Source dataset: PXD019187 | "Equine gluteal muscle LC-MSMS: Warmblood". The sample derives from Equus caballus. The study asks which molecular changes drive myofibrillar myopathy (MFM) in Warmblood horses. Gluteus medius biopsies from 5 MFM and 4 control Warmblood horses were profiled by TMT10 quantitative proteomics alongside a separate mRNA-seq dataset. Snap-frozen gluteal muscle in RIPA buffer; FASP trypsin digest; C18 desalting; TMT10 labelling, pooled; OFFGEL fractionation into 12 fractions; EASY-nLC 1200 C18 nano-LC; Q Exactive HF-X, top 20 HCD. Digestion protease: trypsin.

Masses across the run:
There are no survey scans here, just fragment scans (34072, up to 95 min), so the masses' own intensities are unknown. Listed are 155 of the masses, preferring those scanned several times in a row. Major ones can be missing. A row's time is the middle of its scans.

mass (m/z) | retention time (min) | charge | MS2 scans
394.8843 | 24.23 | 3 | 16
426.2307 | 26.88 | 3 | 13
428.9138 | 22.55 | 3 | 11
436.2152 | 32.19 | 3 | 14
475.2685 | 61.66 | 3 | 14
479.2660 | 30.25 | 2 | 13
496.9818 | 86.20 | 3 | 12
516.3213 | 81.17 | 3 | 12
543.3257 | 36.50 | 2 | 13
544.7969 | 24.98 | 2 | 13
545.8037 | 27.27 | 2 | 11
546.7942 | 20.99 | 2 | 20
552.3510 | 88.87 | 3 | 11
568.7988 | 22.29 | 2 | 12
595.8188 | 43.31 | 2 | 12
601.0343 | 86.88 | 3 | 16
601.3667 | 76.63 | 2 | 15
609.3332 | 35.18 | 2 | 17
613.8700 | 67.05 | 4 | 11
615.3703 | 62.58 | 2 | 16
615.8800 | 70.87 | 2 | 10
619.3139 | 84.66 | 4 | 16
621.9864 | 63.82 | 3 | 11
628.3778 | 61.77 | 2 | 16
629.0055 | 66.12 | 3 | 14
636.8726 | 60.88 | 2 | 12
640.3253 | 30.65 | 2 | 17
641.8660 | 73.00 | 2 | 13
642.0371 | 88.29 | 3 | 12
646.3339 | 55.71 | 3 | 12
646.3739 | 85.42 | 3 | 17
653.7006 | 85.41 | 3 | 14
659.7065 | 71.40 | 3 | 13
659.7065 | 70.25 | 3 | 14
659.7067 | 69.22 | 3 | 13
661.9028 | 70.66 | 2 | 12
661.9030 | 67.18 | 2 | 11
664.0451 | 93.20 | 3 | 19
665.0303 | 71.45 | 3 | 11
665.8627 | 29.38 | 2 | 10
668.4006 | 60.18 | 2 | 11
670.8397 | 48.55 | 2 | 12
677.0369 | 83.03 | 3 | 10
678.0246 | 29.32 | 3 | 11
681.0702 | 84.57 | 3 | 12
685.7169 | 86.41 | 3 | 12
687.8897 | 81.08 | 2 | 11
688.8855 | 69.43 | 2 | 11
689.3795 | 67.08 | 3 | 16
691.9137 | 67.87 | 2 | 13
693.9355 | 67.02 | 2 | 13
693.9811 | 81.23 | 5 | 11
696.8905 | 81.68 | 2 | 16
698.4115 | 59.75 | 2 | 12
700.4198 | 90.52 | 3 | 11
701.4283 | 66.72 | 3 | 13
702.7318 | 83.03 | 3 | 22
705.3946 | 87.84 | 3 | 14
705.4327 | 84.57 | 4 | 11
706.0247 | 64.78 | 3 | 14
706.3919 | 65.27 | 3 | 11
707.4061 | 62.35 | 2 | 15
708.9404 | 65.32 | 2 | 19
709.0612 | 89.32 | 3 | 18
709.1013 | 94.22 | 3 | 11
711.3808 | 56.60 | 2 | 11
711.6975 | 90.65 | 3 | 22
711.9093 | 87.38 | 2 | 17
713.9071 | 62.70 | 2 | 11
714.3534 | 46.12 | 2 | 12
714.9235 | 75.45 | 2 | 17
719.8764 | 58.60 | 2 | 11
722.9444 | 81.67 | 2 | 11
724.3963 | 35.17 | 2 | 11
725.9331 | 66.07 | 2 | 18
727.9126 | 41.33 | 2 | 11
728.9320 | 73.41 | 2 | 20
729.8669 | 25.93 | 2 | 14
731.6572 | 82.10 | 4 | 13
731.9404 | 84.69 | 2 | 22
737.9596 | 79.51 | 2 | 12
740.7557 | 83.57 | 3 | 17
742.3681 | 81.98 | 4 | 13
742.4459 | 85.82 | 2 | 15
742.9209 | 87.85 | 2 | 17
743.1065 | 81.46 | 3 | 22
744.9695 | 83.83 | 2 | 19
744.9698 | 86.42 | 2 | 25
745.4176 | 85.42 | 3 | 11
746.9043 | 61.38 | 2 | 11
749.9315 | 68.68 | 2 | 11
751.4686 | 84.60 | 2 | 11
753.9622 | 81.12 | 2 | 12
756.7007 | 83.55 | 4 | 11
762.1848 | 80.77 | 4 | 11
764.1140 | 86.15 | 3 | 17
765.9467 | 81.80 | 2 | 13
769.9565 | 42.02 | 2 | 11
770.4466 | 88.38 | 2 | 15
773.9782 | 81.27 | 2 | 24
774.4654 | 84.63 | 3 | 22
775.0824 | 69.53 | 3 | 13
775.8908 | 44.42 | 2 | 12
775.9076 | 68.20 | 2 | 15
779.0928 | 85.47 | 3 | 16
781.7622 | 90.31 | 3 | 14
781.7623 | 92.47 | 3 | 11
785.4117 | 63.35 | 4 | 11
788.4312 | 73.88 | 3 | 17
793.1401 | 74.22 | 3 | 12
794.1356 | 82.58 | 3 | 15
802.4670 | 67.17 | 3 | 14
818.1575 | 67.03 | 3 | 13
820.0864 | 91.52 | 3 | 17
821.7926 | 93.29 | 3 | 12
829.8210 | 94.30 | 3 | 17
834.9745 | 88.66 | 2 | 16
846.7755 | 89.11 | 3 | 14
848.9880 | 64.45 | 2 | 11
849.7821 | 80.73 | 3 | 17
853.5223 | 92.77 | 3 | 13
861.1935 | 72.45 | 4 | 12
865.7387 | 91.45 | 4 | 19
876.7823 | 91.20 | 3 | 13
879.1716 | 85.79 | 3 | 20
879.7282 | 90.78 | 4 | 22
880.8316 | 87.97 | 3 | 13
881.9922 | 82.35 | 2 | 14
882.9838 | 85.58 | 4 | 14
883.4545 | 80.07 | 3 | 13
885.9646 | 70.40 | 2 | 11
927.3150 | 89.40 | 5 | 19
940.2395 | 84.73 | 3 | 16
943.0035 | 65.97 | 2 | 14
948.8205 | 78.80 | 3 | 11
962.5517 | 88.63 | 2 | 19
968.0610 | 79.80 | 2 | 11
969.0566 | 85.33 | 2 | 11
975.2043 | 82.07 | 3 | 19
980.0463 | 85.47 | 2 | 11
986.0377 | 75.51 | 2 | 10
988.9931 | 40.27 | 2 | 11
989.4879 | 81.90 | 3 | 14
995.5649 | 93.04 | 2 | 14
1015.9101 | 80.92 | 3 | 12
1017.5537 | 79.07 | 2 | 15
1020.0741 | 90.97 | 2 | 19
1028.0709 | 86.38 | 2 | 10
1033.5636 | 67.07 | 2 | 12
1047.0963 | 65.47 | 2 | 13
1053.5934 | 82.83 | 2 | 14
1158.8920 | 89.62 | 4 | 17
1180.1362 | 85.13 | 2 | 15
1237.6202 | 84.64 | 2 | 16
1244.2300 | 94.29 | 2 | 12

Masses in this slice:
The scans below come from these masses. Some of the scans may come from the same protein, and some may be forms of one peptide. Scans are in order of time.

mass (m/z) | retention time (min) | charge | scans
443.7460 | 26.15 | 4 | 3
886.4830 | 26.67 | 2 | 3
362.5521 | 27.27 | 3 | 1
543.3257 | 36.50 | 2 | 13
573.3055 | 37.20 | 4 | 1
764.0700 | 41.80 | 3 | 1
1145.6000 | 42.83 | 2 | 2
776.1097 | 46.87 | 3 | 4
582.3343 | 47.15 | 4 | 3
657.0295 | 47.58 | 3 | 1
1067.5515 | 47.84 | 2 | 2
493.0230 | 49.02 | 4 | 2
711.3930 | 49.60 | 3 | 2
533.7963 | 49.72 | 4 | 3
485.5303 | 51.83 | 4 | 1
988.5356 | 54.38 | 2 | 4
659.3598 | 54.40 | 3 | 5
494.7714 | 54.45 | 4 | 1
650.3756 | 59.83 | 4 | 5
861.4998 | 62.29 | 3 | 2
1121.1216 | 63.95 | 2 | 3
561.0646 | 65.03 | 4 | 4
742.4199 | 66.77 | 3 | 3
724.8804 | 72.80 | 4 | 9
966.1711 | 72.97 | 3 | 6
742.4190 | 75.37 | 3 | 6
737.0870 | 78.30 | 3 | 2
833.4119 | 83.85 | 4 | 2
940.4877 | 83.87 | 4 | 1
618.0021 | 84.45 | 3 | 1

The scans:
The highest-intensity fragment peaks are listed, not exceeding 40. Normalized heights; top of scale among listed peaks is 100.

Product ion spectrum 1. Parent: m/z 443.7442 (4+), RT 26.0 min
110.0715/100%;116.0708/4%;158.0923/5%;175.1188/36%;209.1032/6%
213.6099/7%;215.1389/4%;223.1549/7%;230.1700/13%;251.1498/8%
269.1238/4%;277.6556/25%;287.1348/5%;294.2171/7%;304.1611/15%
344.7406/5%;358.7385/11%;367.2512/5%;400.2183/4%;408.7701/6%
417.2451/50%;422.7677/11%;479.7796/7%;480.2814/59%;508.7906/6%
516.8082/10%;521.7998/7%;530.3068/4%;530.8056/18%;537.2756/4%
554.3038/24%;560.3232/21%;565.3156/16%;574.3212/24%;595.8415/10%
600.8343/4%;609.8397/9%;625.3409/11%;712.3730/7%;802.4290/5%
Putative peptide: [TMT6plex]-K[TMT6plex]EQDTSAHLER (confidence 99%)
Annotation: {"immonium H": 110.07, "b4^2+": 480.28, "y3": 417.25, "y1": 175.12, "y4^2+": 277.66, "y4": 554.30, "b6^2+": 574.32, "b5^2+": 530.81, "b6-H2O^2+": 565.32, "y2": 304.16, "tag ion": 230.17, "y5": 625.34, "b3^2+": 422.77, "b2^2+": 358.74, "b7^2+": 609.84, "int. HL": 251.15, "b5-H2O^2+": 521.80, "y6": 712.37, "b1^2+": 294.22, "int. HL-CO": 223.15, "int. AH": 209.10, "y2-NH3": 287.13, "y1-NH3": 158.09, "y4-NH3": 537.28, "y3-NH3": 400.22, "b7-H2O^2+": 600.83}

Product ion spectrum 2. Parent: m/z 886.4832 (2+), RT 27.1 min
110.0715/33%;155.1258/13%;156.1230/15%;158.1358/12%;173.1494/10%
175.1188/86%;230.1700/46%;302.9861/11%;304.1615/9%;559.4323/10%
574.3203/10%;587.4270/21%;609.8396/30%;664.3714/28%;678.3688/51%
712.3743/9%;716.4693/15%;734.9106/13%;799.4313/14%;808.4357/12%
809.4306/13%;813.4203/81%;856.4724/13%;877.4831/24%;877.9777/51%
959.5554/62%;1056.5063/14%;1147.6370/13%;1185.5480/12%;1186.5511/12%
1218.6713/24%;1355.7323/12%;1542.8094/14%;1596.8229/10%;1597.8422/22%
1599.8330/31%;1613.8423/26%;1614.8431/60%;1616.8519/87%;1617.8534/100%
Same neutral mass as scan 1, at another charge. Recurring here: scan 1's b6^2+, b7^2+, y1, y2 and y6.
Putative peptide: [TMT6plex]-K[TMT6plex]EQDTSAHLER (confidence 99%)
Annotation: {"y1": 175.12, "y7": 813.42, "b4": 959.56, "b8^2+": 678.37, "prec-NH3^2+": 877.98, "tag ion": 230.17, "immonium H": 110.07, "b7^2+": 609.84, "b7": 1218.67, "prec-H2O^2+": 877.48, "b1": 587.43, "b2": 716.47, "b10^2+": 799.43, "y9": 1056.51, "b9^2+": 734.91, "b6": 1147.64, "b8": 1355.73, "y10": 1185.55, "y10 isotope": 1186.55, "b6^2+": 574.32, "a1": 559.43, "y6": 712.37, "y2": 304.16}

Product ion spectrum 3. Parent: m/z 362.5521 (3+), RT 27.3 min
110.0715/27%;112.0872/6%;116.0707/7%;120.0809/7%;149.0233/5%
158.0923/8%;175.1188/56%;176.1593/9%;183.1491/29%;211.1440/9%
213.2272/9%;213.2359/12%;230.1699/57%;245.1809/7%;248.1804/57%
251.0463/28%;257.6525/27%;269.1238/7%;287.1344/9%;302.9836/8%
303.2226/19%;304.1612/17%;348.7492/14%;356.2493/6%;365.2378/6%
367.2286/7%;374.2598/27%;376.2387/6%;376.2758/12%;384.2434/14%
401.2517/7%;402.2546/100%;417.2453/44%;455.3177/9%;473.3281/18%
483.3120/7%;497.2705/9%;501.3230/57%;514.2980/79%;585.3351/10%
Putative peptide: [TMT6plex]-TAVAPIER (confidence 99%)
Annotation: {"b2": 402.25, "y4": 514.30, "tag ion": 230.17, "b3": 501.32, "y1": 175.12, "y3": 417.25, "int. PI-CO": 183.15, "a2": 374.26, "y4^2+": 257.65, "a1": 303.22, "a3": 473.33, "y2": 304.16, "b2-H2O": 384.24, "y5": 585.34, "y4-NH3": 497.27, "int. PI": 211.14, "y2-NH3": 287.13, "y1-NH3": 158.09, "b3-H2O": 483.31, "immonium R-NH3": 112.09}

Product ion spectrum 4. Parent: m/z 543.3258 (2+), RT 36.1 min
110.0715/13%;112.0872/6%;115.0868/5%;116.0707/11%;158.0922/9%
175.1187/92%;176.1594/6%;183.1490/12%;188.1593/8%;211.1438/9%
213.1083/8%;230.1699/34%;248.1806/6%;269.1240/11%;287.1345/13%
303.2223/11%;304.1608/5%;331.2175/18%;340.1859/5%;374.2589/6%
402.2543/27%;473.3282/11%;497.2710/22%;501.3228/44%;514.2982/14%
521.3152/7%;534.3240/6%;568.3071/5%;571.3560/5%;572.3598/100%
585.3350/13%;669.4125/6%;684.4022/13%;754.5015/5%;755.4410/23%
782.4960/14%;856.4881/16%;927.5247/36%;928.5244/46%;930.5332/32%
Same neutral mass as scan 3, in a different charge state, but 9 min later. Shared peaks include that scan's b2, b3, y1, y2, y4 and y5.
Putative peptide: [TMT6plex]-TAVAPIER (confidence 99%)
Annotation: {"b4": 572.36, "y1": 175.12, "b3": 501.32, "tag ion": 230.17, "b2": 402.25, "y7": 755.44, "y4-NH3": 497.27, "b1": 331.22, "b6": 782.50, "y4": 514.30, "y5": 585.34, "y2-NH3": 287.13, "y6": 684.40, "int. PI-CO": 183.15, "a3": 473.33, "a1": 303.22, "int. PI": 211.14, "y1-NH3": 158.09, "a2": 374.26, "immonium R-NH3": 112.09, "prec-H2O^2+": 534.32, "b5": 669.41, "y2": 304.16, "int. PIE": 340.19, "y5-NH3": 568.31, "a6": 754.50}

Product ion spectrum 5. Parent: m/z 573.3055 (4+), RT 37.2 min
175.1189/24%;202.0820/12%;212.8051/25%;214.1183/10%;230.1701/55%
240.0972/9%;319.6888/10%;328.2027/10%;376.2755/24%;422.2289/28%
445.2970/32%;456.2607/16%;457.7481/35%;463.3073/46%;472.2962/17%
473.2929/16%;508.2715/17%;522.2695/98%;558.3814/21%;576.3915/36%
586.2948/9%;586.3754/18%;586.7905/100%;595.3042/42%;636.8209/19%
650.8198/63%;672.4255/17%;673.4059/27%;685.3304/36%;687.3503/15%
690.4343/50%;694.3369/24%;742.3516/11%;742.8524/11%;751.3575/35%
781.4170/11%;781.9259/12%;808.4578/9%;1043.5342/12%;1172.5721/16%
Putative peptide: [TMT6plex]-RQAEEAEEQSNVNLSK[TMT6plex] (confidence 99%)
Annotation: {"b8^2+": 586.79, "b7^2+": 522.27, "b9^2+": 650.82, "tag ion": 230.17, "y4": 690.43, "y2": 463.31, "y3": 576.39, "b10-H2O^2+": 685.33, "b6^2+": 457.75, "b11^2+": 751.36, "y2-H2O": 445.30, "b5^2+": 422.23, "y4-NH3": 673.41, "b10^2+": 694.34, "y1": 376.28, "y3-H2O": 558.38, "y4-H2O": 672.43, "b8": 1172.57, "b7": 1043.53, "int. SN": 202.08, "b11-H2O^2+ isotope": 742.85, "b11-H2O^2+": 742.35, "int. NV": 214.12}

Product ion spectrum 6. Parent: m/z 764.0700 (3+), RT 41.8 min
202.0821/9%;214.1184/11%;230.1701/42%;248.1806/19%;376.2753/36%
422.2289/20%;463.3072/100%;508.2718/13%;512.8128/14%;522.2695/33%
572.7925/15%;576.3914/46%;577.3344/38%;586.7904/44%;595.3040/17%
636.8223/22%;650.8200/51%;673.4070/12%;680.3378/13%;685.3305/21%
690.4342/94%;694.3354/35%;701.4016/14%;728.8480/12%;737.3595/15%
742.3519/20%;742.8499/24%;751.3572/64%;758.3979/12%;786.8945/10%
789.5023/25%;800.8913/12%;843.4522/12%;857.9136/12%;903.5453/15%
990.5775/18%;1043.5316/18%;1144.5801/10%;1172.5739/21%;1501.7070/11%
Same neutral mass as scan 5, at another charge, but 5 min later. Shared peaks include that scan's b8^2+, b9^2+, b10^2+, b11^2+, y1, y2, y3 and y4.
Putative peptide: [TMT6plex]-RQAEEAEEQSNVNLSK[TMT6plex] (confidence 99%)
Annotation: {"y2": 463.31, "y4": 690.43, "b11^2+": 751.36, "b9^2+": 650.82, "y3": 576.39, "b8^2+": 586.79, "tag ion": 230.17, "y1": 376.28, "b10^2+": 694.34, "b7^2+": 522.27, "y5": 789.50, "b11-NH3^2+": 742.85, "b8": 1172.57, "b10-H2O^2+": 685.33, "b5^2+": 422.23, "b11-H2O^2+": 742.35, "b7": 1043.53, "y7": 990.58, "y6": 903.55, "b13^2+": 857.91, "prec-NH3^3+": 758.40, "y4-NH3": 673.41, "b5": 843.45, "b12^2+": 800.89, "b11": 1501.71, "int. NV": 214.12, "a8": 1144.58, "int. SN": 202.08}

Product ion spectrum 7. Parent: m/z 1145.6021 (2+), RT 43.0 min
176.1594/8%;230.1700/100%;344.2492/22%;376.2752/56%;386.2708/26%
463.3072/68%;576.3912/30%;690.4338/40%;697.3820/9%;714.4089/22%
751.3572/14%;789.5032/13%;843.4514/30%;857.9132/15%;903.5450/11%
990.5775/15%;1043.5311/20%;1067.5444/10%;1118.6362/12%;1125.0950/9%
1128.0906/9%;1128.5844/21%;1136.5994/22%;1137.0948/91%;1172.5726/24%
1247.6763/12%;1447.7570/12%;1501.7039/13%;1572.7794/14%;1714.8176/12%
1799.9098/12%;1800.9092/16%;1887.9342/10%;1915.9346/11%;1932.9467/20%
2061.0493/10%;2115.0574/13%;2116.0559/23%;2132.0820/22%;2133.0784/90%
The same neutral mass as scan 6, in a different charge state. The peaks in common include that scan's b13^2+, y1, y2, y3, y4, y5, y6 and y7.
Putative peptide: [TMT6plex]-RQAEEAEEQSNVNLSK[TMT6plex] (confidence 99%)
Annotation: {"tag ion": 230.17, "prec-NH3^2+": 1137.09, "y2": 463.31, "y1": 376.28, "y4": 690.43, "y3": 576.39, "b5": 843.45, "b1": 386.27, "b8": 1172.57, "b4": 714.41, "prec-H2O^2+": 1136.60, "b7": 1043.53, "b13^2+": 857.91, "y7": 990.58, "b11^2+": 751.36, "b11": 1501.70, "y5": 789.50, "y8": 1118.64, "y11": 1447.76, "b13": 1714.82, "y9": 1247.68, "y6": 903.55, "b4-NH3": 697.38}

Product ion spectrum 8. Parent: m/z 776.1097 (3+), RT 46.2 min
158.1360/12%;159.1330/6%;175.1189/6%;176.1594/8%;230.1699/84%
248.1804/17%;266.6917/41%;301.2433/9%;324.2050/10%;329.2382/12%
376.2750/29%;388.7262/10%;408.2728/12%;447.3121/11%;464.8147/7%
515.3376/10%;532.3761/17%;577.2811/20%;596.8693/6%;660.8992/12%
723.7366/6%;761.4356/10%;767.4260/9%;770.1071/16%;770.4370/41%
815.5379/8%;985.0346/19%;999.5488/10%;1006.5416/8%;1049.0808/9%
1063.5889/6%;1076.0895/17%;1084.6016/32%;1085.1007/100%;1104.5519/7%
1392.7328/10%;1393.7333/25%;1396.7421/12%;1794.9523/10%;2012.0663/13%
Putative peptide: [TMT6plex]-VK[TMT6plex]ELTYQTEEDRK[TMT6plex] (confidence 99%)
Annotation: {"tag ion": 230.17, "y2^2+": 266.69, "prec-NH3^3+": 770.44, "y1": 376.28, "y2": 532.38, "prec-H2O^3+": 770.11, "b7^2+": 660.90, "b1": 329.24, "b3^2+": 408.27, "y4^2+": 388.73, "b11": 1794.95, "b5^2+": 515.34, "y12^2+": 999.55, "y3^2+": 324.21, "a1": 301.24, "b9-NH3^2+": 767.43, "b3": 815.54, "y6": 1006.54, "b4^2+": 464.81, "b6^2+": 596.87}

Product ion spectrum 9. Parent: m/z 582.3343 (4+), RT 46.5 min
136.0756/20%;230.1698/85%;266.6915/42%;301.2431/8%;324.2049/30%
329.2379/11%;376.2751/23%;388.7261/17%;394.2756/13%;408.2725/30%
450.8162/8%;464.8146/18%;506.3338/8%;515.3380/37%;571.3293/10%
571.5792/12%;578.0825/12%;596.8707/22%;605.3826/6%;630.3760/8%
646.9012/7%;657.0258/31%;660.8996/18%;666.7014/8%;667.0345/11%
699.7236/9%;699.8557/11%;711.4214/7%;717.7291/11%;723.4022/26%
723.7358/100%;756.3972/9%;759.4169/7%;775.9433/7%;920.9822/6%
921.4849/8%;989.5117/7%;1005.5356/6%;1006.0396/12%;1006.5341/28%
The same neutral mass as scan 8, at another charge and at about the same time. The peaks in common include scan 8's b5^2+, b6^2+, b7^2+, y1, y2^2+, y3^2+, y4^2+ and y6.
Putative peptide: [TMT6plex]-VK[TMT6plex]ELTYQTEEDRK[TMT6plex] (confidence 99%)
Annotation: {"tag ion": 230.17, "y2^2+": 266.69, "b5^2+": 515.34, "b3^2+": 408.27, "y3^2+": 324.20, "y6": 1006.53, "y1": 376.28, "b6^2+": 596.87, "immonium Y": 136.08, "b4^2+": 464.81, "b7^2+": 660.90, "y4^2+": 388.73, "prec-NH3^4+": 578.08, "b1": 329.24, "y12^3+ isotope": 667.03, "y9^2+": 699.86, "y10^2+": 756.40, "b5-H2O^2+": 506.33, "y12^3+": 666.70, "y3-NH3": 630.38, "a1": 301.24, "y6-NH3": 989.51, "b9^2+": 775.94, "y4-NH3": 759.42, "b8^2+": 711.42}

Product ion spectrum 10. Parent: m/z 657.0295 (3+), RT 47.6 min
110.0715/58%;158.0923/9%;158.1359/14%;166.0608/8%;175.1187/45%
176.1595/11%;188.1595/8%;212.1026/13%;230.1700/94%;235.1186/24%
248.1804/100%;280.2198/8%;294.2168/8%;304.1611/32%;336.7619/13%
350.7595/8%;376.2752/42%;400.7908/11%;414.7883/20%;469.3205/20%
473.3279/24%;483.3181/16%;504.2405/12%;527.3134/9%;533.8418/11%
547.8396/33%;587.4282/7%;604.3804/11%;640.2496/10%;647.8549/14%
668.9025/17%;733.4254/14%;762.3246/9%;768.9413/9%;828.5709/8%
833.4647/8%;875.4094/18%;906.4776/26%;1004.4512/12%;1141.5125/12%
Putative peptide: [TMT6plex]-K[TMT6plex]LQHELEEAEER (confidence 50%); or [TMT6plex]-K[TMT6plex]IQHELEEAEER (confidence 50%)
The sequence fits with Ile and with Leu.
Annotation for the first candidate: {"tag ion": 230.17, "immonium H": 110.07, "y1": 175.12, "b5^2+": 547.84, "y2": 304.16, "b3^2+": 414.79, "y7": 875.41, "b7^2+": 668.90, "b4^2+": 483.32, "b8^2+": 733.43, "y8": 1004.45, "y4": 504.24, "y9": 1141.51, "b6^2+": 604.38, "y1-NH3": 158.09, "y6": 762.32, "b9^2+": 768.94, "b1^2+": 294.22, "b3": 828.57, "b2^2+": 350.76, "b10^2+": 833.46, "b1": 587.43}

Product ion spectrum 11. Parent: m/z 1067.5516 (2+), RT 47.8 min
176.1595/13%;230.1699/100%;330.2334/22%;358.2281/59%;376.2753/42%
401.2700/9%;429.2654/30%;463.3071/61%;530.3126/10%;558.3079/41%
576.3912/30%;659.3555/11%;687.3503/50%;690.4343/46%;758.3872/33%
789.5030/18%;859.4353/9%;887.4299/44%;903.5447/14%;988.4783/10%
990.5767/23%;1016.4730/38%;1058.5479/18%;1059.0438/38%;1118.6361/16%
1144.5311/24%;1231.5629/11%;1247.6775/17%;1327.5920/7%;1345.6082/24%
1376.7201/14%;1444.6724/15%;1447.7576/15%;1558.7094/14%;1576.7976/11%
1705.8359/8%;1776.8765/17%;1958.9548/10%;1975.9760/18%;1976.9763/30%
Relative to scan 6, the neutral mass is about 156.10 Da lighter. Recurring here: that scan's y1, y2, y3, y4, y5, y6 and y7. Shifted by that mass: scan 6's b5 to 687.35 (b4 here), b7 to 887.43 (b6 here), b8 to 1016.47 (b7 here), b11 to 1345.61 (b10 here).
Putative peptide: [TMT6plex]-QAEEAEEQSNVNLSK[TMT6plex] (confidence 99%)
Annotation: {"tag ion": 230.17, "y2": 463.31, "b1": 358.23, "b4": 687.35, "y4": 690.43, "b6": 887.43, "y1": 376.28, "b3": 558.31, "prec-NH3^2+": 1059.04, "b7": 1016.47, "b5": 758.39, "y3": 576.39, "b2": 429.27, "b10": 1345.61, "b8": 1144.53, "y7": 990.58, "a1": 330.23, "y5": 789.50, "prec-H2O^2+": 1058.55, "y14": 1776.88, "y9": 1247.68, "y8": 1118.64, "y11": 1447.76, "b11": 1444.67, "y6": 903.54, "y10": 1376.72, "b12": 1558.71, "b9": 1231.56, "y12": 1576.80, "a4": 659.36, "a3": 530.31, "a7": 988.48, "a6": 859.44, "a2": 401.27, "y13": 1705.84, "b10-H2O": 1327.59}

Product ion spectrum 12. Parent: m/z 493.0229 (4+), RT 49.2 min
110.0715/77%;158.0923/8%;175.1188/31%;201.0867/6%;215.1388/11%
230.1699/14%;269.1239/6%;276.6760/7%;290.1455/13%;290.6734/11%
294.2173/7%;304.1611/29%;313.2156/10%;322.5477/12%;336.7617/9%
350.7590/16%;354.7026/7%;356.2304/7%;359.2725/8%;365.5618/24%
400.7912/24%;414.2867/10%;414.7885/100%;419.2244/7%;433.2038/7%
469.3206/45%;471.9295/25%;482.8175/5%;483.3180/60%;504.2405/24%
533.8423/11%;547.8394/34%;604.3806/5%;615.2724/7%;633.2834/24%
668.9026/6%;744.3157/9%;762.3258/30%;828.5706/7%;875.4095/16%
Putative peptide: [TMT6plex]-K[TMT6plex]LQHELEEAEER (confidence 50%); or [TMT6plex]-K[TMT6plex]IQHELEEAEER (confidence 50%)
The sequence fits with Ile and with Leu.
Annotation for the first candidate: {"b3^2+": 414.79, "immonium H": 110.07, "b4^2+": 483.32, "b5^2+": 547.84, "y1": 175.12, "y6": 762.33, "y2": 304.16, "b5^3+": 365.56, "y5": 633.28, "y4": 504.24, "y7": 875.41, "b2^2+": 350.76, "tag ion": 230.17, "b4^3+": 322.55, "y6-H2O": 744.32, "y1-NH3": 158.09, "b3": 828.57, "y3": 433.20, "y5-H2O": 615.27, "b1^2+": 294.22, "int. EA": 201.09, "b7^2+": 668.90, "b6^2+": 604.38}

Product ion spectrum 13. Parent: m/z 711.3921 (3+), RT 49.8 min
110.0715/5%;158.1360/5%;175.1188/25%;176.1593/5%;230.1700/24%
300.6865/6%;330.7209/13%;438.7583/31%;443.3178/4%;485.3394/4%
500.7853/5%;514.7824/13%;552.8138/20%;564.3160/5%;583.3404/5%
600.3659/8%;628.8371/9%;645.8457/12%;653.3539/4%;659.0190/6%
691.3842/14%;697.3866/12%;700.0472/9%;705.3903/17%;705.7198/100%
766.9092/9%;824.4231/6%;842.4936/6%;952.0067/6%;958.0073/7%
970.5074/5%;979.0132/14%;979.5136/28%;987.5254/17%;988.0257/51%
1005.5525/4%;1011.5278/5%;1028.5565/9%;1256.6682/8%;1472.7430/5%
Putative peptide: [TMT6plex]-VRDLEGEVESEQK[TMT6plex]R (confidence 99%)
Annotation: {"prec-NH3^3+": 705.72, "y5^2+": 438.76, "y1": 175.12, "tag ion": 230.17, "y7^2+": 552.81, "prec-H2O^3+": 705.39, "b7^2+": 514.78, "y3^2+": 330.72, "y9^2+": 645.85, "y11^2+": 766.91, "b9^2+": 628.84, "b7": 1028.56, "b9": 1256.67, "b3": 600.37, "b5": 842.49, "b3^2+": 300.69, "y12^2+": 824.42, "b7-NH3": 1011.53, "b3-NH3": 583.34, "b8^2+": 564.32, "b11": 1472.74, "b2": 485.34, "y6": 1005.55}

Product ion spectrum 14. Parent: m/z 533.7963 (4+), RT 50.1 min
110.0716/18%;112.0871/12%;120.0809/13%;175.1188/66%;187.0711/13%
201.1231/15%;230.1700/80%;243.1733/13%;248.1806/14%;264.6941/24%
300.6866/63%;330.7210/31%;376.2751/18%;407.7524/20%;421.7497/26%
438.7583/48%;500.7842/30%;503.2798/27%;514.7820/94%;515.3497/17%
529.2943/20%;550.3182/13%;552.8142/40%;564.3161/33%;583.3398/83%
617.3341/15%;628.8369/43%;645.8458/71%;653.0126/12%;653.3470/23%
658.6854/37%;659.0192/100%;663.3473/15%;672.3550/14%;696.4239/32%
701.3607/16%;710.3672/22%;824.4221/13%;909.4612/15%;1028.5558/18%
Same neutral mass as scan 13, at another charge and at about the same time. The peaks in common include scan 13's b8^2+, b9^2+, y1, y3^2+, y5^2+, y7^2+, y9^2+ and y12^2+.
Putative peptide: [TMT6plex]-VRDLEGEVESEQK[TMT6plex]R (confidence 99%)
Annotation: {"b7^2+": 514.78, "b3-NH3": 583.34, "tag ion": 230.17, "y9^2+": 645.85, "y1": 175.12, "b3^2+": 300.69, "y5^2+": 438.76, "b9^2+": 628.84, "y7^2+": 552.81, "b8^2+": 564.32, "b4-NH3": 696.42, "y3^2+": 330.72, "y6^2+": 503.28, "b5^2+": 421.75, "y10^2+": 710.37, "prec-H2O^4+": 529.29, "b7": 1028.56, "y2-NH3": 515.35, "y10-H2O^2+": 701.36, "b10-H2O^2+": 663.35, "y8^2+": 617.33, "b10^2+": 672.36, "b2^2+": 243.17, "int. EG": 187.07, "y12^2+": 824.42, "immonium R-NH3": 112.09}

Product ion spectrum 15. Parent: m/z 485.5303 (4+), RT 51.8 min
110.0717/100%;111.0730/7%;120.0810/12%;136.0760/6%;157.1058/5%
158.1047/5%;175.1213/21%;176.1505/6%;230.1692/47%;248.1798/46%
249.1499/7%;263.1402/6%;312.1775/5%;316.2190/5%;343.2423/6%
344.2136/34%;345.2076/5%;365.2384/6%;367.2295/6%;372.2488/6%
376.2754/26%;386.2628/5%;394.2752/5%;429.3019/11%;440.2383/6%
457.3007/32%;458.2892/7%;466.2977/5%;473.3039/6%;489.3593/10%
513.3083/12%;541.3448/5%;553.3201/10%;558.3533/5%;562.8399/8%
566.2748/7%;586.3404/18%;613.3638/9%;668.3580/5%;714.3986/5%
Putative peptide: [TMT6plex]-NLEQTVK[TMT6plex]DLQHR (confidence 99%)
Annotation: {"immonium H": 110.07, "tag ion": 230.17, "b1": 344.21, "b2": 457.30, "y1": 175.12, "b3": 586.34, "y6^2+": 513.31, "a2": 429.30, "y4": 553.32, "y8^2+": 613.36, "y7^2+": 562.84, "y3": 440.24, "y5": 668.36, "a3": 558.35, "b4": 714.40, "a1": 316.22, "y2": 312.18}

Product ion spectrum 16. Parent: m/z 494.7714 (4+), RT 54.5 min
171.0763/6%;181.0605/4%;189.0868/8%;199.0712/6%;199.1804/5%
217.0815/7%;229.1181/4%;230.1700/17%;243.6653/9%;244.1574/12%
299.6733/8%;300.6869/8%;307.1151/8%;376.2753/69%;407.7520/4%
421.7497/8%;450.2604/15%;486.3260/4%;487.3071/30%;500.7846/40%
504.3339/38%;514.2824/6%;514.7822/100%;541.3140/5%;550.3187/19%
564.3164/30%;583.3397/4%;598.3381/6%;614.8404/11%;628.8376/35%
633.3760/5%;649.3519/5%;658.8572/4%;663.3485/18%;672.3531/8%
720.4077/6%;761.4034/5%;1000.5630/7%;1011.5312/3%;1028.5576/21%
Compared with scan 13, this peptide measures about 156.10 Da lighter. Shared peaks include scan 13's b3^2+, b7, b7^2+, b8^2+ and b9^2+.
Putative peptide: [TMT6plex]-VRDLEGEVESEQK[TMT6plex] (confidence 99%)
Annotation: {"b7^2+": 514.78, "y1": 376.28, "y2": 504.33, "b9^2+": 628.84, "y2-NH3": 487.31, "b8^2+": 564.32, "b7": 1028.56, "b10-H2O^2+": 663.35, "tag ion": 230.17, "b6^2+": 450.26, "y2-NH3^2+": 244.16, "b5^2+": 421.75, "b3^2+": 300.69, "int. ES-CO": 189.09, "b10^2+": 672.35, "int. ES": 217.08, "a7": 1000.56, "int. ES-H2O": 199.07, "y4": 720.41, "y3": 633.38, "int. DL": 229.12, "b3-NH3": 583.34, "y2-H2O": 486.33, "b7-NH3": 1011.53}

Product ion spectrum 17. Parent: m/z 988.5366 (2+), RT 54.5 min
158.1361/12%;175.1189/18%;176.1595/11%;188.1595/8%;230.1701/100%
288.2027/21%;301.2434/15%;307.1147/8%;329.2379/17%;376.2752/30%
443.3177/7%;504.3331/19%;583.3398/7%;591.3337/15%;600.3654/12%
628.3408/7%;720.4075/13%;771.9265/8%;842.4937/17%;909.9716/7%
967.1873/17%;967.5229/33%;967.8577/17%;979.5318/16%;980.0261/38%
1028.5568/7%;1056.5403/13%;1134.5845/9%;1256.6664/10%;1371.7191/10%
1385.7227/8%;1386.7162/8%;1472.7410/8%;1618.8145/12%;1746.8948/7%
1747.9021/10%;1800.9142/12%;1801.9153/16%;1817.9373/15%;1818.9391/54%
The same neutral mass as scan 16, at another charge and at about the same time. The peaks in common include that scan's b7, y1, y2 and y4.
Putative peptide: [TMT6plex]-VRDLEGEVESEQK[TMT6plex] (confidence 99%)
Annotation: {"tag ion": 230.17, "prec-NH3^2+": 980.03, "y1": 376.28, "y2": 504.33, "b1": 329.24, "b5": 842.49, "prec-H2O^2+": 979.53, "a1": 301.24, "y4": 720.41, "b3": 600.37, "b9": 1256.67, "y8": 1134.58, "b11": 1472.74, "b7": 1028.56, "b3-NH3": 583.34}

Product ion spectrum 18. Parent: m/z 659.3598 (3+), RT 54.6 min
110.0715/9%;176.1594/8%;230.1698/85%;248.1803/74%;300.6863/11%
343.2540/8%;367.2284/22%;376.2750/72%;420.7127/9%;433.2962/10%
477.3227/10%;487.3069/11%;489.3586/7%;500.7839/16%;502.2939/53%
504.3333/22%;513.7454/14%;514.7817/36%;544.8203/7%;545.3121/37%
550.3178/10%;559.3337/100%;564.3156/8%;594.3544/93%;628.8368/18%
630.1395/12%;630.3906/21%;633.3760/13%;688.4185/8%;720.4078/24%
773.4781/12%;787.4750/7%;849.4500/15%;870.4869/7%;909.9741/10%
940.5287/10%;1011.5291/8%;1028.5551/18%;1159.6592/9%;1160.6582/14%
The same neutral mass as scan 16, at another charge and at about the same time. Shared peaks include that scan's b7, b7^2+, b8^2+, b9^2+, y1, y2, y3 and y4.
Putative peptide: [TMT6plex]-VRDLEGEVESEQK[TMT6plex] (confidence 99%)
Annotation: {"tag ion": 230.17, "y1": 376.28, "b7^2+": 514.78, "y4": 720.41, "y2": 504.33, "b9^2+": 628.84, "b7": 1028.56, "y5": 849.45, "y3": 633.38, "b3^2+": 300.69, "y2-NH3": 487.31, "b8^2+": 564.32, "b7-NH3": 1011.53}

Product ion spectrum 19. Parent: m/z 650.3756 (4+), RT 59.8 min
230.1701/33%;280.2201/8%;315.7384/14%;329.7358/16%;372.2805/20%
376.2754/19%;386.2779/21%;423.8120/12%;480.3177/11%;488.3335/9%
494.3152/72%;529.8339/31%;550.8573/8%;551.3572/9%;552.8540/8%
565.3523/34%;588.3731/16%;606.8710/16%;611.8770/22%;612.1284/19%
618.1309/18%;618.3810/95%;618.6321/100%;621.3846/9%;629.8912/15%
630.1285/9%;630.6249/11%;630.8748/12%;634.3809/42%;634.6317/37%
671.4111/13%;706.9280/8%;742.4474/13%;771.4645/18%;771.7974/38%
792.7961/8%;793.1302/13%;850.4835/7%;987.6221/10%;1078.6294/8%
Putative peptide: [TMT6plex]-K[TMT6plex]AITDAAM[Oxidation]M[Oxidation]AEELK[TMT6plex]K[TMT6plex] (confidence 99%)
Annotation: {"b5^2+": 494.32, "prec-CH4SO^4+": 634.38, "prec-CH4SO^4+ isotope": 634.63, "b7^2+": 565.35, "tag ion": 230.17, "b6^2+": 529.83, "b3^2+": 386.28, "y1": 376.28, "b2^2+": 329.74, "y6^2+": 588.37, "y3^2+": 423.81, "b5": 987.62, "y4^2+": 488.33, "y5^2+": 552.85}

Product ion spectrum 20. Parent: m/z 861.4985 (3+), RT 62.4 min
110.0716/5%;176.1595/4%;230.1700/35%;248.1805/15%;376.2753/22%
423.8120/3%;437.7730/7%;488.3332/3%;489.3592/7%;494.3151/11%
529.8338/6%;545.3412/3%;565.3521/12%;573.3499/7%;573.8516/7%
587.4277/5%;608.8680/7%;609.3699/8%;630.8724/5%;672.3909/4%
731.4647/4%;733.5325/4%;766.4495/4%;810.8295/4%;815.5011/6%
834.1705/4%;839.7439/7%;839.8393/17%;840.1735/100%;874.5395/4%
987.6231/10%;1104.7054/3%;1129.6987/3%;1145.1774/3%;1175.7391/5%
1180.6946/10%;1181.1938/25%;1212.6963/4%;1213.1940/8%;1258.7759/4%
Compared with scan 19, this peptide measures about 16.00 Da lighter. Recurring here: scan 19's b5, b5^2+, b6^2+, b7^2+, y1, y3^2+ and y4^2+.
Putative peptide: [TMT6plex]-K[TMT6plex]AITDAAMM[Oxidation]AEELK[TMT6plex]K[TMT6plex] (confidence 95%); or [TMT6plex]-K[TMT6plex]AITDAAM[Oxidation]MAEELK[TMT6plex]K[TMT6plex] (confidence 5%)
Too few site-determining ions to place the modification firmly.
Annotation for the first candidate: {"prec-CH4SO^3+": 840.17, "tag ion": 230.17, "y1": 376.28, "b7^2+": 565.35, "b5^2+": 494.32, "b5": 987.62, "b6^2+": 529.83, "b8^2+": 630.87, "y6": 1175.74, "b1": 587.43, "y2": 733.53, "y7-CH4SO": 1258.78, "b7": 1129.70, "y4^2+": 488.33, "y3^2+": 423.81, "y5": 1104.71}

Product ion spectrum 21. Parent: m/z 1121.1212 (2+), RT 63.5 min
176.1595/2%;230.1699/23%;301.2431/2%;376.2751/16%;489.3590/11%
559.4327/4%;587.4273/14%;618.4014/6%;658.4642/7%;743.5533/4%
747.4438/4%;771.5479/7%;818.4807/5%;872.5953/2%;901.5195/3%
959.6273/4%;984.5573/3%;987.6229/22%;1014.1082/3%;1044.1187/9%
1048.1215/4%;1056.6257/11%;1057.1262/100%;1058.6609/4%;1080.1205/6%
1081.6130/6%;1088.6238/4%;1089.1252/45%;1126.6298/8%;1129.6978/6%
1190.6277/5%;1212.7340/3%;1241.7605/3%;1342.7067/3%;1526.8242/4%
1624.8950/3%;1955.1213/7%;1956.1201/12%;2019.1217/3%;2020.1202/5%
Against scan 20, this peptide measures about 341.25 Da lighter. The peaks in common include that scan's b1, b5, b7 and y1.
Putative peptide: [TMT6plex]-K[TMT6plex]AITDAAM[Oxidation]M[Oxidation]AEELK[TMT6plex] (confidence 99%)
Annotation: {"prec-CH4SO^2+": 1089.13, "tag ion": 230.17, "b5": 987.62, "y1": 376.28, "b1": 587.43, "y2": 489.36, "b2": 658.46, "b3": 771.55, "y3": 618.40, "b7": 1129.70, "y5": 818.48, "y9-CH4SO": 1190.63, "b6": 1058.66, "a5": 959.63, "a1": 559.43, "y4": 747.44, "a3": 743.55, "y6-CH4SO": 901.52, "b8-CH4SO": 1212.73, "b4": 872.60}

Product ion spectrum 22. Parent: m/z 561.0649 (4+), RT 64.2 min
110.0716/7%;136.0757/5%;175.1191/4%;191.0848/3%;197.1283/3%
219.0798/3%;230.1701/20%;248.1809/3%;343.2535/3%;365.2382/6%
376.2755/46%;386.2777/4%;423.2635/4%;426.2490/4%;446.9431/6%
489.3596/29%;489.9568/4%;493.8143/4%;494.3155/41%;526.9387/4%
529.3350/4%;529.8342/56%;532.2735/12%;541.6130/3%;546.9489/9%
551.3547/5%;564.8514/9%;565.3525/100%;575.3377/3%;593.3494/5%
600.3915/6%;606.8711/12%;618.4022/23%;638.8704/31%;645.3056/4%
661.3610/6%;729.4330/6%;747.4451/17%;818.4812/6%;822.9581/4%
The same neutral mass as scan 21, in a different charge state. Shared peaks include scan 21's y1, y2, y3, y4 and y5.
Putative peptide: [TMT6plex]-K[TMT6plex]AITDAAM[Oxidation]M[Oxidation]AEELK[TMT6plex] (confidence 99%)
Annotation: {"b7^2+": 565.35, "b6^2+": 529.83, "y1": 376.28, "b5^2+": 494.32, "b8^2+": 638.87, "y2": 489.36, "y3": 618.40, "tag ion": 230.17, "y4": 747.45, "y3-H2O": 600.39, "y5": 818.48, "y4-H2O": 729.43, "b3^2+": 386.28, "int. AM[Oxidation]": 219.08, "int. AM[Oxidation]-CO": 191.08}

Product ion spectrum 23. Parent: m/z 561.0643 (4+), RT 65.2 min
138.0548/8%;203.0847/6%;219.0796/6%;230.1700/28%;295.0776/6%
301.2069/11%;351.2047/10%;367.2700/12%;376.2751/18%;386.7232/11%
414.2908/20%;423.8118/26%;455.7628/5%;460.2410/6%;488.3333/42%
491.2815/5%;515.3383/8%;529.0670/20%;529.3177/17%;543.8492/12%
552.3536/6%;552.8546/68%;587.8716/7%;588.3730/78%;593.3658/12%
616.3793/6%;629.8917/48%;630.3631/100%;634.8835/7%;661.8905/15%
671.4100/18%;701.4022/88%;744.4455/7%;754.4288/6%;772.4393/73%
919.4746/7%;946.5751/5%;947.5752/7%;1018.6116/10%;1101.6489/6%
Compared with scan 20, the neutral mass is about 341.25 Da lighter. Shared peaks include scan 20's y1, y3^2+ and y4^2+.
Putative peptide: [TMT6plex]-AITDAAM[Oxidation]M[Oxidation]AEELK[TMT6plex]K[TMT6plex] (confidence 99%)
Annotation: {"b4": 630.36, "b5": 701.40, "y6^2+": 588.37, "b6": 772.44, "y5^2+": 552.85, "y7-CH4SO^2+": 629.89, "y4^2+": 488.33, "tag ion": 230.17, "y3^2+": 423.81, "b2": 414.29, "y1": 376.28, "y7^2+": 661.89, "y2^2+": 367.27, "y5-H2O^2+": 543.85, "b1": 301.21, "b3": 515.34, "a6": 744.45, "b7": 919.47, "b6-H2O": 754.43, "int. M[Oxidation]M[Oxidation]": 295.08, "int. AM[Oxidation]": 219.08}

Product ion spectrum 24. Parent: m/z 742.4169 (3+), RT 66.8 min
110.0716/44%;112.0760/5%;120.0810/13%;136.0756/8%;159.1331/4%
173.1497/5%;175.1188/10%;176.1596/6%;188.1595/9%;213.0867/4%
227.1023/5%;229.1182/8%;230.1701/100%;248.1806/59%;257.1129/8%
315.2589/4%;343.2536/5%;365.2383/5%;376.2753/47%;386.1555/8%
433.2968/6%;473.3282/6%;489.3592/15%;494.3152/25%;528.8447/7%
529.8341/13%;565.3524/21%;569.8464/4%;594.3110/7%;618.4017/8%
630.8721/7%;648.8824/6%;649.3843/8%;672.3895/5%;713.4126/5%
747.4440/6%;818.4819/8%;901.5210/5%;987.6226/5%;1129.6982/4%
Compared with scan 21, this peptide measures about 16.00 Da lighter. The peaks in common include that scan's b5, b7, y1, y2, y3, y4 and y5.
Putative peptide: [TMT6plex]-K[TMT6plex]AITDAAMM[Oxidation]AEELK[TMT6plex] (confidence 95%)
Annotation: {"tag ion": 230.17, "y1": 376.28, "b5^2+": 494.32, "b7^2+": 565.35, "y2": 489.36, "b6^2+": 529.83, "y3": 618.40, "y5": 818.48, "b8^2+": 630.87, "y4": 747.44, "y6-CH4SO": 901.52, "b5": 987.62, "b7": 1129.70}

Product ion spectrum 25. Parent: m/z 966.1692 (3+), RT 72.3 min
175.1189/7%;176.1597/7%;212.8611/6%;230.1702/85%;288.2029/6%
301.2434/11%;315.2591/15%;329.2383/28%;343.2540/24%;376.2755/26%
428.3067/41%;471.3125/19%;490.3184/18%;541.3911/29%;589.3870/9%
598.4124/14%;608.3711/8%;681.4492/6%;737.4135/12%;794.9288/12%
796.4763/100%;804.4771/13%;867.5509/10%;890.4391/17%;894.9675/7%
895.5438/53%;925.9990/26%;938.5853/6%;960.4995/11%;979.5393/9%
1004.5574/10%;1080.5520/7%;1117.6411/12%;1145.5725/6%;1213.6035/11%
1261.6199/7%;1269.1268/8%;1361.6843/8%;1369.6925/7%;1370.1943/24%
Putative peptide: [TMT6plex]-LQHELEEAEERADIAESQVNK[TMT6plex] (confidence 50%); or [TMT6plex]-IQHELEEAEERADIAESQVNK[TMT6plex] (confidence 50%)
The sequence fits with Ile and with Leu.
Annotation for the first candidate: {"tag ion": 230.17, "y1": 376.28, "b1": 343.25, "b2": 471.31, "y2": 490.32, "b13^2+": 890.44, "a1": 315.26, "y5": 804.48, "y8": 1117.64, "y12^2+": 794.93, "b4": 737.41, "y19^2+": 1213.60, "prec-NH3^3+": 960.50, "y7": 1004.56, "y3": 589.39, "b6": 979.54, "y20-NH3^2+": 1269.13, "b3": 608.37, "y17^2+": 1080.55, "y14^2+": 894.97}

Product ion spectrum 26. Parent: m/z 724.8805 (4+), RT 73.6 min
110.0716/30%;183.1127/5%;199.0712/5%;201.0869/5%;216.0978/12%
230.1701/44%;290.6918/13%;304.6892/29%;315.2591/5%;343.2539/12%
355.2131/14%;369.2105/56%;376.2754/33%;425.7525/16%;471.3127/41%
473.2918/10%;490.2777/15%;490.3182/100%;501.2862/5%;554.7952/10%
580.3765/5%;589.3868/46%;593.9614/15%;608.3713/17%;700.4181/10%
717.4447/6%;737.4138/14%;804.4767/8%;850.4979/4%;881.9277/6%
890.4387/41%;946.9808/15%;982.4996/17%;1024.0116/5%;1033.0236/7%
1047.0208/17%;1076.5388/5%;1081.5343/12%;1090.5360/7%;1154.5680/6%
Putative peptide: [TMT6plex]-LQHELEEAEERADIAESQVNK[TMT6plex] (confidence 50%); or [TMT6plex]-IQHELEEAEERADIAESQVNK[TMT6plex] (confidence 50%)
The sequence fits with Ile and with Leu.
Annotation for the first candidate: {"y2": 490.32, "b4^2+": 369.21, "y3": 589.39, "tag ion": 230.17, "b2": 471.31, "b13^2+": 890.44, "y1": 376.28, "immonium H": 110.07, "b3^2+": 304.69, "b3": 608.37, "b16^2+": 1047.02, "b15^2+": 982.50, "b5^2+": 425.75, "b13^3+": 593.96, "b14^2+": 946.98, "b6^2+": 490.28, "b4": 737.41, "b17-H2O^2+": 1081.53, "int. SQ": 216.10, "b1": 343.25, "y4-NH3": 700.42, "y2-NH3": 473.29, "b7^2+": 554.80, "y5": 804.48, "b17^2+": 1090.54, "b13-NH3^2+": 881.93, "y4": 717.44, "b18^2+": 1154.57, "a3": 580.38, "int. EA": 201.09, "a1": 315.26, "y16^2+": 1024.01, "b5": 850.50}

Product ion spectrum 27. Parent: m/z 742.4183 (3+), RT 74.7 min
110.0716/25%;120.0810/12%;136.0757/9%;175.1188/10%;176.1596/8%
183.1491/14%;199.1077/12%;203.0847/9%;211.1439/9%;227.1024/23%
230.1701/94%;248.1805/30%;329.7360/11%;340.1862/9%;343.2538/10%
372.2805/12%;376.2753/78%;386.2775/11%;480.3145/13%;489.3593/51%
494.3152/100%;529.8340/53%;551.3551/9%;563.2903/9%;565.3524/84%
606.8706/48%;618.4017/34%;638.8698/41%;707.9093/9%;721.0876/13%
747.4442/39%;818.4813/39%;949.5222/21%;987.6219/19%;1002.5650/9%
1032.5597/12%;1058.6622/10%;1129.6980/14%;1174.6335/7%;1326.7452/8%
Same precursor as scan 24, but 8 min later. A modification may sit on another residue here, which would move the fragments between the two sites. The peaks in common include scan 24's b6^2+, b7, b7^2+, y1, y2, y3, y4 and y5.
Putative peptide: [TMT6plex]-K[TMT6plex]AITDAAM[Oxidation]MAEELK[TMT6plex] (confidence 99%)
Annotation: {"b5^2+": 494.32, "tag ion": 230.17, "b7^2+": 565.35, "y1": 376.28, "b6^2+": 529.83, "y2": 489.36, "b8^2+": 638.87, "y5": 818.48, "y4": 747.44, "y3": 618.40, "y6": 949.52, "b5": 987.62, "b7": 1129.70, "prec-CH4SO^3+": 721.09, "y7-CH4SO": 1032.56, "b2^2+": 329.74, "b3^2+": 386.28, "b6": 1058.66, "int. MA": 203.08, "y9-CH4SO": 1174.63}

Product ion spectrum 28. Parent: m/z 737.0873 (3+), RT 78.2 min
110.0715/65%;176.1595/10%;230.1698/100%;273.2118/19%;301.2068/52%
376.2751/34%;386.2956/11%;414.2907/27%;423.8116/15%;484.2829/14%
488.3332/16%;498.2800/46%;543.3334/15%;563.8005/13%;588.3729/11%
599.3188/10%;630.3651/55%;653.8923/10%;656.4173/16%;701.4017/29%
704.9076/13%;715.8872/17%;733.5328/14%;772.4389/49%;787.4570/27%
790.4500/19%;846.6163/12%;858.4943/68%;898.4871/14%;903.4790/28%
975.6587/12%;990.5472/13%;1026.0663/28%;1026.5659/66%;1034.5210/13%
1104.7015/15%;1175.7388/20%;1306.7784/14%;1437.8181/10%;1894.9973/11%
Relative to scan 23, the neutral mass is about 31.99 Da lighter. The peaks in common include scan 23's b2, b4, b5, b6, y1, y3^2+, y4^2+ and y6^2+.
Putative peptide: [TMT6plex]-AITDAAMMAEELK[TMT6plex]K[TMT6plex] (confidence 99%)
Annotation: {"tag ion": 230.17, "b4": 630.37, "b1": 301.21, "b6": 772.44, "y1": 376.28, "b5": 701.40, "b7": 903.48, "b2": 414.29, "y6": 1175.74, "a1": 273.21, "y10^2+": 790.45, "y4^2+": 488.33, "y3^2+": 423.81, "y5": 1104.70, "y2": 733.53, "y12^2+": 898.49, "y7": 1306.78, "b8": 1034.52, "y4": 975.66, "y3": 846.62, "a2": 386.30, "y6^2+": 588.37, "y8": 1437.82, "y7^2+": 653.89}

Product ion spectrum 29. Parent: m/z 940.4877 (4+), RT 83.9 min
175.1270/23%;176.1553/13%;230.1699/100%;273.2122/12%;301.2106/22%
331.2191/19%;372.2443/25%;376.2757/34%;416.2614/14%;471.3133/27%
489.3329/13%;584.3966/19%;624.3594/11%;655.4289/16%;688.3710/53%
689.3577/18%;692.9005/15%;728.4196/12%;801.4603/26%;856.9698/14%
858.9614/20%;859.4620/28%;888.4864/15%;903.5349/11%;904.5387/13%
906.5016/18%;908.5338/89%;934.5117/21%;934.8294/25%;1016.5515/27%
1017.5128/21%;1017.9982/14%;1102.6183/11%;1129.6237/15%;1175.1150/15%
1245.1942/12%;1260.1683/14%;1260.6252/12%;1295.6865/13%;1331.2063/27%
Putative peptide: [TMT6plex]-LETDISQLQGEM[Oxidation]EDIVQEAHNAEEK[TMT6plex]AK[TMT6plex] (confidence 90%)
Annotation: {"tag ion": 230.17, "b4": 688.37, "y1": 376.28, "b7": 1016.55, "b5": 801.46, "y12^2+": 906.50, "b8": 1129.62, "y8^2+": 692.90, "b6": 888.49, "y11^2+": 856.97, "y9^2+": 728.42}

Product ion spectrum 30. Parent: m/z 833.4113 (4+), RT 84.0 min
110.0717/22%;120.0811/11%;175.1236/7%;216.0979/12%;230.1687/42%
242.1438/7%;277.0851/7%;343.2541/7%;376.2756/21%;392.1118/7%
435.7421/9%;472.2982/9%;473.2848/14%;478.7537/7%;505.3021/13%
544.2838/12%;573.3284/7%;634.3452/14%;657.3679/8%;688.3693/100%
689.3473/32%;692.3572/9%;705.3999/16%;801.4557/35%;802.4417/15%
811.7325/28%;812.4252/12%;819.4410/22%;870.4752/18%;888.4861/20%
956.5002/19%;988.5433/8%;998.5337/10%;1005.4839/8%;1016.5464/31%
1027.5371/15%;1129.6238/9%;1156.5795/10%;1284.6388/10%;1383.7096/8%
Compared with scan 29, the neutral mass is about 428.31 Da lighter. The peaks in common include that scan's b4, b5, b6, b7, b8 and y1. Shifted by that mass, divided by the ion's charge: scan 29's y8^2+ to 478.75 (y6^2+ here), y12^2+ to 692.36 (y10^2+ here).
Putative peptide: [TMT6plex]-LETDISQLQGEM[Oxidation]EDIVQEAHNAEEK[TMT6plex] (confidence 99%)
Annotation: {"b4": 688.37, "tag ion": 230.17, "b5": 801.46, "b7": 1016.55, "y5": 819.44, "immonium H": 110.07, "y1": 376.28, "b6": 888.49, "y6": 956.50, "b6-H2O": 870.48, "y4": 705.40, "y7": 1027.54, "int. SQ": 216.10, "y9": 1284.64, "b7-H2O": 998.53, "y8": 1156.58, "b8": 1129.62, "b2": 472.30, "y10^2+": 692.36, "y10": 1383.71, "int. M[Oxidation]ED": 392.11, "int. EM[Oxidation]": 277.09, "b1": 343.25, "y6^2+": 478.75}

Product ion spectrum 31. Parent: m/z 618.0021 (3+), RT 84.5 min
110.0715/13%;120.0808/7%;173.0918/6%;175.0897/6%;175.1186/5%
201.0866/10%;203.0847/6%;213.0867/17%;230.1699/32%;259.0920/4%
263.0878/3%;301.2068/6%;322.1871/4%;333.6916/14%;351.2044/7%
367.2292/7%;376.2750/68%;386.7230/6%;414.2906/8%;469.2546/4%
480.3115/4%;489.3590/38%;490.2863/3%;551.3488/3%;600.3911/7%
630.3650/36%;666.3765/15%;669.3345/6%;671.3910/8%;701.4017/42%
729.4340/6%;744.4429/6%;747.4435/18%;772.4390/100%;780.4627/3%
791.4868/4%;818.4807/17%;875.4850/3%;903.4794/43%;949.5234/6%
Relative to scan 28, the neutral mass is about 357.26 Da lighter. Shared peaks include that scan's b1, b2, b4, b5, b6, b7 and y1. Shifted by that mass: scan 28's y3 to 489.36 (y2 here), y5 to 747.44 (y4 here), y6 to 818.48 (y5 here), y7 to 949.52 (y6 here).
Putative peptide: [TMT6plex]-AITDAAMMAEELK[TMT6plex] (confidence 99%)
Annotation: {"b6": 772.44, "y1": 376.28, "b7": 903.48, "b5": 701.40, "y2": 489.36, "b4": 630.37, "tag ion": 230.17, "y4": 747.44, "y5": 818.48, "int. AE": 201.09, "b2": 414.29, "y3-H2O": 600.39, "y10^2+": 669.33, "b1": 301.21, "int. AM-CO": 175.09, "int. AM": 203.08, "a6": 744.44, "y6": 949.52, "y4-H2O": 729.43, "int. AE-CO": 173.09, "int. EE": 259.09, "a7": 875.49, "int. MM": 263.09}

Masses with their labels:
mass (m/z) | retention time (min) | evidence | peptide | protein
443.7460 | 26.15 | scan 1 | [TMT6plex]-K[TMT6plex]EQDTSAHLER | MYH1 (or a close relative)
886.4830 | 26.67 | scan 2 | [TMT6plex]-K[TMT6plex]EQDTSAHLER | MYH1 (or a close relative)
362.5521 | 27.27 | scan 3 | [TMT6plex]-TAVAPIER | SLC25A4
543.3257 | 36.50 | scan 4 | [TMT6plex]-TAVAPIER | SLC25A4
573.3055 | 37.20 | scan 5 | [TMT6plex]-RQAEEAEEQSNVNLSK[TMT6plex] | MYH1
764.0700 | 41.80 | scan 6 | [TMT6plex]-RQAEEAEEQSNVNLSK[TMT6plex] | MYH1
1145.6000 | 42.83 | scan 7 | [TMT6plex]-RQAEEAEEQSNVNLSK[TMT6plex] | MYH1
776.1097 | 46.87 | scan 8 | [TMT6plex]-VK[TMT6plex]ELTYQTEEDRK[TMT6plex] | MYH1 (or a close relative)
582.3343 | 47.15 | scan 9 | [TMT6plex]-VK[TMT6plex]ELTYQTEEDRK[TMT6plex] | MYH1 (or a close relative)
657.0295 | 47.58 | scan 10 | [TMT6plex]-K[TMT6plex]LQHELEEAEER (I or L uncertain) | MYH1 (or a close relative)
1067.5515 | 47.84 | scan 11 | [TMT6plex]-QAEEAEEQSNVNLSK[TMT6plex] | MYH1
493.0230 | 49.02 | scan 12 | [TMT6plex]-K[TMT6plex]LQHELEEAEER (I or L uncertain) | MYH1 (or a close relative)
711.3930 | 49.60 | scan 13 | [TMT6plex]-VRDLEGEVESEQK[TMT6plex]R | MYH1
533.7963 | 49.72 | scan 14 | [TMT6plex]-VRDLEGEVESEQK[TMT6plex]R | MYH1
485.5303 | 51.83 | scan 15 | [TMT6plex]-NLEQTVK[TMT6plex]DLQHR | MYH1
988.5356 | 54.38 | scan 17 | [TMT6plex]-VRDLEGEVESEQK[TMT6plex] | MYH1
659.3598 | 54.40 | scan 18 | [TMT6plex]-VRDLEGEVESEQK[TMT6plex] | MYH1
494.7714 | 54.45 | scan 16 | [TMT6plex]-VRDLEGEVESEQK[TMT6plex] | MYH1
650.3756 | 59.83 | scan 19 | [TMT6plex]-K[TMT6plex]AITDAAM[Oxidation]M[Oxidation]AEELK[TMT6plex]K[TMT6plex] | MYH1 (or a close relative)
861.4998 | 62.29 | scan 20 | [TMT6plex]-K[TMT6plex]AITDAAMM[Oxidation]AEELK[TMT6plex]K[TMT6plex] (site uncertain) | MYH1 (or a close relative)
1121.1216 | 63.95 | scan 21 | [TMT6plex]-K[TMT6plex]AITDAAM[Oxidation]M[Oxidation]AEELK[TMT6plex] | MYH1 (or a close relative)
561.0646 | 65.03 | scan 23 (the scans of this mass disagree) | [TMT6plex]-AITDAAM[Oxidation]M[Oxidation]AEELK[TMT6plex]K[TMT6plex] | MYH1 (or a close relative)
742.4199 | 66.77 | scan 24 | [TMT6plex]-K[TMT6plex]AITDAAMM[Oxidation]AEELK[TMT6plex] | MYH1 (or a close relative)
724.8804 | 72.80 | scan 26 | [TMT6plex]-LQHELEEAEERADIAESQVNK[TMT6plex] (I or L uncertain) | MYH1 (or a close relative)
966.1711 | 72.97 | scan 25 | [TMT6plex]-LQHELEEAEERADIAESQVNK[TMT6plex] (I or L uncertain) | MYH1 (or a close relative)
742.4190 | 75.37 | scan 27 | [TMT6plex]-K[TMT6plex]AITDAAM[Oxidation]MAEELK[TMT6plex] | MYH1 (or a close relative)
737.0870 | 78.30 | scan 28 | [TMT6plex]-AITDAAMMAEELK[TMT6plex]K[TMT6plex] | MYH1 (or a close relative)
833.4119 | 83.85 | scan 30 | [TMT6plex]-LETDISQLQGEM[Oxidation]EDIVQEAHNAEEK[TMT6plex] | MYH1
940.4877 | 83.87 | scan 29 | [TMT6plex]-LETDISQLQGEM[Oxidation]EDIVQEAHNAEEK[TMT6plex]AK[TMT6plex] | MYH1
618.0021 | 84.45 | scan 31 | [TMT6plex]-AITDAAMMAEELK[TMT6plex] | MYH1 (or a close relative)

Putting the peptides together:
- Scans 1, 2, 5, 6, 7, 8, 9, 10, 11, 12, 13, 14, 15, 16, 17, 18, 19, 20, 21, 22, 23, 24, 25, 26, 27, 28, 29, 30 and 31: 15 peptides of Myosin-1 (MYH1, Q8MJV0). These scans cover residues 1733-1784, 1788-1799, 1822-1835, 1850-1862, 1883-1898 and 1901-1922 of its 1938 residues. 8 of the peptides could also come from a close relative.